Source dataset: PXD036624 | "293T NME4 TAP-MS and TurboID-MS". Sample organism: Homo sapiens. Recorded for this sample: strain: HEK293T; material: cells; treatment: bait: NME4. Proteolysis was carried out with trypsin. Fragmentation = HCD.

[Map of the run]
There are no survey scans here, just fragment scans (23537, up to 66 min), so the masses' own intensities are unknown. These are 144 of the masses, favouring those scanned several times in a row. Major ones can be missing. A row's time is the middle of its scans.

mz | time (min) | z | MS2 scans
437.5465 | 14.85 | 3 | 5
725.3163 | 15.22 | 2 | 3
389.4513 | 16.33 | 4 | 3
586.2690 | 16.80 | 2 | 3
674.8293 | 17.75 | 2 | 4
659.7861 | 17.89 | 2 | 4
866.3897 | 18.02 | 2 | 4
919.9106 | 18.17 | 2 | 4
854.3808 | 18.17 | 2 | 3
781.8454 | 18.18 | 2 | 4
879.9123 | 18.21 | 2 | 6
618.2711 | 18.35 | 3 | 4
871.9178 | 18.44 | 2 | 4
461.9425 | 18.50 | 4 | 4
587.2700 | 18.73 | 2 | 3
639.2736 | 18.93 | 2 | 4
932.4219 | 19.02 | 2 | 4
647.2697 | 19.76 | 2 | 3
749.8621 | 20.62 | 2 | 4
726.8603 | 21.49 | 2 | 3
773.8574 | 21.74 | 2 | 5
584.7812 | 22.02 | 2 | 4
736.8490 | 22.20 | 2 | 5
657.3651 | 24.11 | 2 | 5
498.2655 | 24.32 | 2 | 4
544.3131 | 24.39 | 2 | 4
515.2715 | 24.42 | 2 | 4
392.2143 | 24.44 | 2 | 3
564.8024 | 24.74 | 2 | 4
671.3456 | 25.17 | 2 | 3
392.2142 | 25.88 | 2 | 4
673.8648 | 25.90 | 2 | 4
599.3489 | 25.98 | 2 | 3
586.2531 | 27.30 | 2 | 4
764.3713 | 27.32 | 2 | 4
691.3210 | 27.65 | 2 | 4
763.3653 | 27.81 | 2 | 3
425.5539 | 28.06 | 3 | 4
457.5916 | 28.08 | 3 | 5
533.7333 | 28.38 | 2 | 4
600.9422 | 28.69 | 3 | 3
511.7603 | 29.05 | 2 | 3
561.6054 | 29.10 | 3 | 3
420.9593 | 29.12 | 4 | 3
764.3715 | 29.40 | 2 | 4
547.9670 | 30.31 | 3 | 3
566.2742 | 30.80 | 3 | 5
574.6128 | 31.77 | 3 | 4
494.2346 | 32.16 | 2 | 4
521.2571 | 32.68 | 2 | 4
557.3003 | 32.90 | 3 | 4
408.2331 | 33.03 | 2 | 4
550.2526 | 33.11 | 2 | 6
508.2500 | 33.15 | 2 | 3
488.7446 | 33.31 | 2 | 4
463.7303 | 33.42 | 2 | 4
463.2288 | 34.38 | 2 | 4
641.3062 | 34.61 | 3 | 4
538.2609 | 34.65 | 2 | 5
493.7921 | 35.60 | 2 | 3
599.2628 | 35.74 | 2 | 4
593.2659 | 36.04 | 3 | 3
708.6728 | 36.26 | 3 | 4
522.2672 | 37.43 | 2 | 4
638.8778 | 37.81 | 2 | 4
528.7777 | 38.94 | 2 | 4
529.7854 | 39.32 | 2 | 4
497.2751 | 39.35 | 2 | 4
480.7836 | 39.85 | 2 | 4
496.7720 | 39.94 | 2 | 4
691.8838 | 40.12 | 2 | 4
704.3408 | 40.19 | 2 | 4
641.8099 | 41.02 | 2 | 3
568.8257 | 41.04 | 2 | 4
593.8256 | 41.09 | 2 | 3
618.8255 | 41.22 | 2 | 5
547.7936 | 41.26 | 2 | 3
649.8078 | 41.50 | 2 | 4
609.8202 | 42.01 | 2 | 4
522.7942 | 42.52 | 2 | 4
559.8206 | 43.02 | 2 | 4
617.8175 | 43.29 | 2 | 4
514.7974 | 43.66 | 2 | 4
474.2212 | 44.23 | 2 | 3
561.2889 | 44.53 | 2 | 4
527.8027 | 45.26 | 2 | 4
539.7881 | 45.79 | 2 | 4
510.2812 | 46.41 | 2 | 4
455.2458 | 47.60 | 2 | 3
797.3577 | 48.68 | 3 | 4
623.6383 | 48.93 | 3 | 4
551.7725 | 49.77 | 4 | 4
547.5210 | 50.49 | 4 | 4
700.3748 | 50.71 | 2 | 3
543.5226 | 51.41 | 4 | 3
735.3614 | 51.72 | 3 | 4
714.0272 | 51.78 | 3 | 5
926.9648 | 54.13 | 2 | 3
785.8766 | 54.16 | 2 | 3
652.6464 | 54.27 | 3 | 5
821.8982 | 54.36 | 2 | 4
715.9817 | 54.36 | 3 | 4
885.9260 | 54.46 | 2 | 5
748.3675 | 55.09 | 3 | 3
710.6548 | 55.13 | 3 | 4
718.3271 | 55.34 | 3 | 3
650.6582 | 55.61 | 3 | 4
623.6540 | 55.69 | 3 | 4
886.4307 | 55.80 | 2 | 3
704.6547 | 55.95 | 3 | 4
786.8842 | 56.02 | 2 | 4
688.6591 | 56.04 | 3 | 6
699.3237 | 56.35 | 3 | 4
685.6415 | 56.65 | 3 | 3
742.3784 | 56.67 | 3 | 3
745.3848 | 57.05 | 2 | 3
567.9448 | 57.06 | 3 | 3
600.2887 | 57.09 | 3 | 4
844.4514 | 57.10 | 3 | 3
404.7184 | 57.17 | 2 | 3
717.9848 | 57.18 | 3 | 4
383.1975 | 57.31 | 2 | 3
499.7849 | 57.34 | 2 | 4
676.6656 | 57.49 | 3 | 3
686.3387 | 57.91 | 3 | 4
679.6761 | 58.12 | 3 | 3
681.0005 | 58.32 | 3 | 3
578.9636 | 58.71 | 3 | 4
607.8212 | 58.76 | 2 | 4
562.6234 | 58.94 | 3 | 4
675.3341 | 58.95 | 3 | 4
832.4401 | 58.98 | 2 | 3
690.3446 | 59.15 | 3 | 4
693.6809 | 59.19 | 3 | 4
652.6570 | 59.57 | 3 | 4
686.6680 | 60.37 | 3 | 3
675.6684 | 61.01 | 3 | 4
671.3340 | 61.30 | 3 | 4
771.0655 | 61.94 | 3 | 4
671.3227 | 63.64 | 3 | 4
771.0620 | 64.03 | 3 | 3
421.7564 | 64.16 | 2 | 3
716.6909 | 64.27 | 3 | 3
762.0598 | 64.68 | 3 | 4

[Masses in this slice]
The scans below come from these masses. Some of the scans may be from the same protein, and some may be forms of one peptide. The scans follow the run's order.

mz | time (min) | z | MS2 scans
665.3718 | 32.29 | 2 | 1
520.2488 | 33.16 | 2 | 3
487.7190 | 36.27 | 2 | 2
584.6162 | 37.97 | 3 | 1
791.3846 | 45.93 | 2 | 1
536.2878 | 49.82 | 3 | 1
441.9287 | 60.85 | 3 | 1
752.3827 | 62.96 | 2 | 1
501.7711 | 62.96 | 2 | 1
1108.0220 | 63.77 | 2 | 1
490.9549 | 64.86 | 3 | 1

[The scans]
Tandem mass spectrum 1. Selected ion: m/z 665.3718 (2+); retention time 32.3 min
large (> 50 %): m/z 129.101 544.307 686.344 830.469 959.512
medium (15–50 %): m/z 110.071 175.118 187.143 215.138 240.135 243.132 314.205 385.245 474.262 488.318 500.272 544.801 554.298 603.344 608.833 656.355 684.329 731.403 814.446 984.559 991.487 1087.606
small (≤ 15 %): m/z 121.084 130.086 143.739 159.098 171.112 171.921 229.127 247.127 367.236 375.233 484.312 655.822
Best candidate: LEKEVQDLTVR (99%)
Source protein: GrpE protein homolog 2, mitochondrial (GRPEL2, Q8TAA5)
Annotation: y1 = 175.118, a2 = 215.138, b2 = 243.132, internal-LTV = 314.205, y3 = 375.233, y4 = 488.318, b4 = 500.272, y9 2+ = 544.307, y5 = 603.344, y10 2+ = 608.833, y6 = 731.403, y7 = 830.469, y8 = 959.512, y9 = 1087.606

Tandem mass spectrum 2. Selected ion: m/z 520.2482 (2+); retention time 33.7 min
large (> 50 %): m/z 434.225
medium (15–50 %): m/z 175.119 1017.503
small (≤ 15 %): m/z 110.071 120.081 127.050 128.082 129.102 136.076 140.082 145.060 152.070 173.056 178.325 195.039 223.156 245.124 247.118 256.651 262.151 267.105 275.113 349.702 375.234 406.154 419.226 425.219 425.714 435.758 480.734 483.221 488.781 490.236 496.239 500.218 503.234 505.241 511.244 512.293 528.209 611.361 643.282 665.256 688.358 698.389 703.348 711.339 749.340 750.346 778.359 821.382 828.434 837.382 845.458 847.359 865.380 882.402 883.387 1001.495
Best candidate: DGPSGNHLSR (75%)
Source protein: Coiled-coil domain-containing protein 74A (CCDC74A, Q96AQ1) (or a close relative), if the peptide is right
Annotation: imm(H) = 110.071, a2 = 145.060, b2 = 173.056, y1 = 175.119, y2-NH3 = 245.124, y2 = 262.151, y3 = 375.234, y8-H2O 2+ = 425.219, y8-NH3 2+ = 425.714, y8 2+ = 434.225, prec-H2O 2+ = 511.244, y4 = 512.293, b6 = 528.209, a9 = 837.382, b9 = 865.380

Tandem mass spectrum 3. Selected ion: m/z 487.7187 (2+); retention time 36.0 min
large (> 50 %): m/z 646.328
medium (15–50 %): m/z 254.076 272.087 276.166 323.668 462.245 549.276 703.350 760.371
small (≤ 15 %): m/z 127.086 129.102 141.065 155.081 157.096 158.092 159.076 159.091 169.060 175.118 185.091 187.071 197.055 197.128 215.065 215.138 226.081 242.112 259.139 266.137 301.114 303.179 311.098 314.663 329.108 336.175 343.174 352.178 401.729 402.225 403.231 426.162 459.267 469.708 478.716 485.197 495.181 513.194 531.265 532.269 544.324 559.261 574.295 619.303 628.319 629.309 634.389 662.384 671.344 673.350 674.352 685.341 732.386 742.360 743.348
Best candidate: [Acetyl]-GDGGAERDR (70%)
Source protein: Ventral anterior homeobox 2 (VAX2, Q9UIW0), if the peptide is right
Annotation: y1-NH3 = 158.092, y1 = 175.118, a2 = 187.071, b2-H2O = 197.055, b2 = 215.065, b3-H2O = 254.076, b3 = 272.087, a4 = 301.114, b4-H2O = 311.098, y5-H2O 2+ = 314.663, y5 2+ = 323.668, b4 = 329.108, y6-H2O 2+ = 343.174, y6 2+ = 352.178, prec-H2O 2+ = 478.716, y5-H2O = 628.319, y5-NH3 = 629.309, y5 = 646.328, y6-H2O = 685.341, y6 = 703.350, y7-H2O = 742.360, y7-NH3 = 743.348, y7 = 760.371

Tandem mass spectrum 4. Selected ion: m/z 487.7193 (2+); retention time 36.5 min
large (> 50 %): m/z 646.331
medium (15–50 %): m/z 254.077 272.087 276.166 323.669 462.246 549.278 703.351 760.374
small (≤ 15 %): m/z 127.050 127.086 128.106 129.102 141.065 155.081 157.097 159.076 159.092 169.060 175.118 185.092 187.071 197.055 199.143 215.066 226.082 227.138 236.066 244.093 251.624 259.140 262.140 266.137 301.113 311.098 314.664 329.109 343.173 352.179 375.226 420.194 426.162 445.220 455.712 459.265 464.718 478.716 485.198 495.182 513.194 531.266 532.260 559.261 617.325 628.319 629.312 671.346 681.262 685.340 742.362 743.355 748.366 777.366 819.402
Best candidate: [Acetyl]-GDGGAERDR (45%)
Source protein: Ventral anterior homeobox 2 (VAX2, Q9UIW0), if the peptide is right
Annotation: y1 = 175.118, a2 = 187.071, b2-H2O = 197.055, b2 = 215.066, a3 = 244.093, b3-H2O = 254.077, b3 = 272.087, a4 = 301.113, b4-H2O = 311.098, y5-H2O 2+ = 314.664, y5 2+ = 323.669, b4 = 329.109, y6-H2O 2+ = 343.173, y6 2+ = 352.179, prec-H2O 2+ = 478.716, y5-H2O = 628.319, y5 = 646.331, y6-H2O = 685.340, y6 = 703.351, y7-H2O = 742.362, y7 = 760.374

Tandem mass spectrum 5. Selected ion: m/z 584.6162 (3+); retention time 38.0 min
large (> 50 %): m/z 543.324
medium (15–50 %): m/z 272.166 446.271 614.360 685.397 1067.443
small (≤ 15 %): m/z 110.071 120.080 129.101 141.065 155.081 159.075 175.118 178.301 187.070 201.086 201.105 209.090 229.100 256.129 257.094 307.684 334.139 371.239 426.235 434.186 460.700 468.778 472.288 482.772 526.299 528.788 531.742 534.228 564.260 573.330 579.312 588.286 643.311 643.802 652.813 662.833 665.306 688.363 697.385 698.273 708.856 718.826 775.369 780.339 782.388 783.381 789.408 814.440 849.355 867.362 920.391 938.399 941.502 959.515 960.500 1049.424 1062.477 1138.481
Best candidate: GEFLQLGSKENENER picked at isotope +2 (50%)
Source protein: All trans-polyprenyl-diphosphate synthase PDSS1 (PDSS1, Q5T2R2), if the peptide is right
Annotation: imm(F) = 120.080, a2 = 159.075, y1 = 175.118, b2 = 187.070, b3 = 334.139, y9 2+ = 531.742, y10 2+ = 588.286, y11-H2O 2+ = 643.311, y11-NH3 2+ = 643.802, b6 = 688.363, y12 2+ = 708.856, y13 2+ = 782.388, y9 = 1062.477

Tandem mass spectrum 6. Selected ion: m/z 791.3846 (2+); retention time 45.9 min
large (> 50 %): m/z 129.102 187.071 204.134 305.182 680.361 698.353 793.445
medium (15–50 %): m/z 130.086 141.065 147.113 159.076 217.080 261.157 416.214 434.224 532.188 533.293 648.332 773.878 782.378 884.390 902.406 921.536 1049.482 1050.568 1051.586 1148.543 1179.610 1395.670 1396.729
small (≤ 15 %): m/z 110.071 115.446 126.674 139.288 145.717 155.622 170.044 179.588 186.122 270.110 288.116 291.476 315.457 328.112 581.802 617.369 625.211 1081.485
Best candidate: GETDEEKLFVETGK (99%)
Source protein: Small ribosomal subunit protein mS23 (MRPS23, Q9Y3D9)
Annotation: y1-H2O = 129.102, y1-NH3 = 130.086, y1 = 147.113, a2 = 159.076, y2-H2O = 186.122, b2 = 187.071, y2 = 204.134, internal-TD = 217.080, internal-LF = 261.157, b3-H2O = 270.110, b3 = 288.116, y3 = 305.182, y4-H2O = 416.214, y4 = 434.224, b5 = 532.188, y5 = 533.293, y10-NH3 2+ = 581.802, y6 = 680.361, y12 2+ = 698.353, prec-H2O 2+ = 782.378, y7 = 793.445, b8-H2O = 884.390, b8 = 902.406, y8 = 921.536, b9 = 1049.482, b10 = 1148.543

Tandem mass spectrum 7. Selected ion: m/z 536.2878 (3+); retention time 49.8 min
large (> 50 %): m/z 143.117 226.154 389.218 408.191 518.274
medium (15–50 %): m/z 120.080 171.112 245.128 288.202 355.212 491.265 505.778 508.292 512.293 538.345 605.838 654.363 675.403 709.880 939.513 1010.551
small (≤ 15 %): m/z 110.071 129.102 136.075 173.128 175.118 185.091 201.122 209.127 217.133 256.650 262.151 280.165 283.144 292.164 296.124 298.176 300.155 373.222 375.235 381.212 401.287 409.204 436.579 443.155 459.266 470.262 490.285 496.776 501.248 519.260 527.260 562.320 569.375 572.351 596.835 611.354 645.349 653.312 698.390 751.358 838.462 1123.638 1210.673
Best candidate: GIEPSLATYHHIIR (90%)
Source protein: Small ribosomal subunit protein mS39 (PTCD3, Q96EY7)
Annotation: imm(H) = 110.071, imm(Y) = 136.075, a2 = 143.117, b2 = 171.112, y1 = 175.118, internal-PSL-H2O = 280.165, y2 = 288.202, internal-PSL = 298.176, b3 = 300.155, y3 = 401.287, y11 3+ = 436.579, y7 2+ = 470.262, y8-H2O 2+ = 496.776, y8 2+ = 505.778, y4 = 538.345, y9 2+ = 562.320, y10-H2O 2+ = 596.835, y10 2+ = 605.838, y11 2+ = 654.363, y5 = 675.403, y12-H2O 2+ = 709.880, y6 = 838.462, y7 = 939.513, y8 = 1010.551, y9 = 1123.638, y10 = 1210.673

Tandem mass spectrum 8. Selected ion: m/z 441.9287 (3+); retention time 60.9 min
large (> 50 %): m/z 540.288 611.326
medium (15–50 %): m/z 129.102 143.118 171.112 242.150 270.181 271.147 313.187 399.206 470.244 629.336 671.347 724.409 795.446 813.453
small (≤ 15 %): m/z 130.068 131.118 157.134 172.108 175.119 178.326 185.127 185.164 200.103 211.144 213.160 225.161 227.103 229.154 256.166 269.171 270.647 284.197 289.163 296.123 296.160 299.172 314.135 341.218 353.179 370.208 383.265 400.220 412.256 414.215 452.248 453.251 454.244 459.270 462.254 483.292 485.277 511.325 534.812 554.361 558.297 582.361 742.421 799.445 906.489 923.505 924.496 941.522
Best candidate: VAVLQALAST[Dehydrated]VNR (65%); VAVLQALAS[Dehydrated]TVNR (20%)
Source protein: Small ribosomal subunit protein mS39 (PTCD3, Q96EY7)
Annotation, assuming the first: a2 = 143.118, internal-AL-CO = 157.134, b2 = 171.112, internal-QA-CO = 172.108, y1 = 175.119, internal-AL = 185.127, internal-VL-CO = 185.164, internal-QA = 200.103, internal-VL = 213.160, internal-LQ = 242.150, internal-ALA = 256.166, b3 = 270.181, y5-H2O 2+ = 270.647, internal-AVL = 284.197, y2 = 289.163, internal-LQA = 313.187, internal-VLQ = 341.218, b4 = 383.265, internal-AVLQ = 412.256, y4-H2O = 453.251, y4-NH3 = 454.244, y9-H2O 2+ = 462.254, b5 = 511.325, y5-H2O = 540.288, a6 = 554.361, y5 = 558.297, b6 = 582.361, y6-H2O = 611.326, y6 = 629.336, y7-H2O = 724.409, y7 = 742.421, y8-H2O = 795.446, y8 = 813.453, y9-H2O = 923.505, y9-NH3 = 924.496, y9 = 941.522

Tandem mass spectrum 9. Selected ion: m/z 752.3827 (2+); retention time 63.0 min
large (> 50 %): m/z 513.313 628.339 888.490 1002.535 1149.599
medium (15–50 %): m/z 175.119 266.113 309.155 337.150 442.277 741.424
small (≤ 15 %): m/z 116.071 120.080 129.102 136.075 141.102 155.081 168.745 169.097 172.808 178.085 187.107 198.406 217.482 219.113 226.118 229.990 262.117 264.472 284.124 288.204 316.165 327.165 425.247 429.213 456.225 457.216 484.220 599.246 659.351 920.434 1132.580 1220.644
Best candidate: EGPAFNFLDAPAVR (99%)
Source protein: Pyruvate dehydrogenase E1 component subunit beta, mitochondrial (PDHB, P11177)
Annotation: imm(F) = 120.080, internal-PA-CO = 141.102, internal-GP = 155.081, internal-PA = 169.097, y1 = 175.119, internal-AF = 219.113, internal-GPA = 226.118, internal-FN = 262.117, b3-H2O = 266.113, b3 = 284.124, internal-PAF = 316.165, b4-H2O = 337.150, y4-NH3 = 425.247, y4 = 442.277, b5-H2O = 484.220, y5 = 513.313, b6-NH3 = 599.246, y6 = 628.339, y12 2+ = 659.351, y7 = 741.424, y8 = 888.490, y9 = 1002.535, y10-NH3 = 1132.580, y10 = 1149.599, y11 = 1220.644

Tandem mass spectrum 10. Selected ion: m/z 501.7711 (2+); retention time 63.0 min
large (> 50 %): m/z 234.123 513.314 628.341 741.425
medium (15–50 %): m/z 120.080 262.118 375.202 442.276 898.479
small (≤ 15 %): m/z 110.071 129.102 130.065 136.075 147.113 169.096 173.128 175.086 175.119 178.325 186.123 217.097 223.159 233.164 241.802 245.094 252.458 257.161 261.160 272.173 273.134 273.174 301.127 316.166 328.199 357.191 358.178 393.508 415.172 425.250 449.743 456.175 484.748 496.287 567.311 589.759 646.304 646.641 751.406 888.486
Relative to scan 9, this peptide measures about 501.22 Da lighter. The peaks in common include scan 9's y1, y4, y5, y6, y7 and y8.
Best candidate: NFLDAPAVR (99%)
Source protein: Pyruvate dehydrogenase E1 component subunit beta, mitochondrial (PDHB, P11177)
Annotation: imm(F) = 120.080, internal-AP = 169.096, y1 = 175.119, internal-FL-CO = 233.164, a2 = 234.123, b2-NH3 = 245.094, y5 2+ = 257.161, internal-FL = 261.160, b2 = 262.118, y3-NH3 = 328.199, b3-H2O = 357.191, b3-NH3 = 358.178, b3 = 375.202, y4-NH3 = 425.250, y4 = 442.276, y5-NH3 = 496.287, y5 = 513.314, y6 = 628.341, y7 = 741.425, y8 = 888.486

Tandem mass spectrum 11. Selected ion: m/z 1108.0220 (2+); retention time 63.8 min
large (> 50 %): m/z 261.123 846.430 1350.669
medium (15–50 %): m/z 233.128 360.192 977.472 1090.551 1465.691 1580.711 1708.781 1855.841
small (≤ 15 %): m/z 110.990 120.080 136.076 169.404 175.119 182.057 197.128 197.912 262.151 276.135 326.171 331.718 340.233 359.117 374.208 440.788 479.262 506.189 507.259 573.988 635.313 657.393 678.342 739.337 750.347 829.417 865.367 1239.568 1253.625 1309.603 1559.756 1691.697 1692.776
Best candidate: PYVFQDDPYLMPASSLESR (99%)
Source protein: Small ribosomal subunit protein mS39 (PTCD3, Q96EY7)
Annotation: imm(F) = 120.080, imm(Y) = 136.076, y1 = 175.119, a2 = 233.128, b2 = 261.123, y2 = 262.151, internal-FQ = 276.135, internal-QDD = 359.117, b3 = 360.192, internal-PYL = 374.208, a4 = 479.262, internal-FQDD = 506.189, b4 = 507.259, b5 = 635.313, y6 = 678.342, b6 = 750.347, y8-NH3 = 829.417, y8 = 846.430, b7 = 865.367, y9 = 977.472, y10 = 1090.551, y11 = 1253.625, y12 = 1350.669, y13 = 1465.691, y14 = 1580.711, y15 = 1708.781, y16 = 1855.841

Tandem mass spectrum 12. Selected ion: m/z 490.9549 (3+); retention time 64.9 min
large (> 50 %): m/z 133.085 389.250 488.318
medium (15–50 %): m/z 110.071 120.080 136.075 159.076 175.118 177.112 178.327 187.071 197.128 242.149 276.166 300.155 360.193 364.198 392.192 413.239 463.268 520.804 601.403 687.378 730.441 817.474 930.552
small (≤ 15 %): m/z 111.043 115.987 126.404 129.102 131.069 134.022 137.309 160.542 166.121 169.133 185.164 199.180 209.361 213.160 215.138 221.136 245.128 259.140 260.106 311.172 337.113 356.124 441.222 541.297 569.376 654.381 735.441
Best candidate: DALIQLSEIVLTR (99%)
Source protein: All trans-polyprenyl-diphosphate synthase PDSS1 (PDSS1, Q5T2R2)
Annotation: a2 = 159.076, y1 = 175.118, internal-IV-CO = 185.164, b2 = 187.071, internal-LT-H2O = 197.128, internal-IV = 213.160, internal-LT = 215.138, internal-IQ = 242.149, y2-NH3 = 259.140, y2 = 276.166, b3 = 300.155, y3 = 389.250, b4 = 413.239, y4 = 488.318, y9-H2O 2+ = 520.804, b5 = 541.297, y5 = 601.403, b6 = 654.381, y6 = 730.441, y7 = 817.474, y8 = 930.552

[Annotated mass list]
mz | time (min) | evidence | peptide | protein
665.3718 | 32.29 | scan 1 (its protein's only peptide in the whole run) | LEKEVQDLTVR | GRPEL2 (rests on one peptide)
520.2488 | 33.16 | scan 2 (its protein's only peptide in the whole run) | DGPSGNHLSR (uncertain) | CCDC74A (or a close relative), if the peptide is right (rests on one peptide)
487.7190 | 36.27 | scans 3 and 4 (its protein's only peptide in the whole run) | [Acetyl]-GDGGAERDR (uncertain) | VAX2, if the peptide is right (rests on one peptide)
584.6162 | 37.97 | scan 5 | GEFLQLGSKENENER picked at isotope +2 (uncertain) | PDSS1, if the peptide is right
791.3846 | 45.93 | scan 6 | GETDEEKLFVETGK | MRPS23
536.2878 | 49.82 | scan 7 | GIEPSLATYHHIIR | PTCD3
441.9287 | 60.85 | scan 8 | VAVLQALAST[Dehydrated]VNR (site uncertain) | PTCD3
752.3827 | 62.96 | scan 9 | EGPAFNFLDAPAVR | PDHB
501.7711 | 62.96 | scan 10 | NFLDAPAVR | PDHB
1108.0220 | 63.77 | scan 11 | PYVFQDDPYLMPASSLESR | PTCD3
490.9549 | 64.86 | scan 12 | DALIQLSEIVLTR | PDSS1

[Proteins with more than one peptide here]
- Scans 7, 8 and 11: 3 peptides of Small ribosomal subunit protein mS39 (PTCD3, Q96EY7). These scans cover residues 68-80, 86-104 and 364-377 of its 689 residues.
- Scans 9 and 10: 2 peptides of Pyruvate dehydrogenase E1 component subunit beta, mitochondrial (PDHB, P11177). These scans cover residues 311-324 of its 359 residues.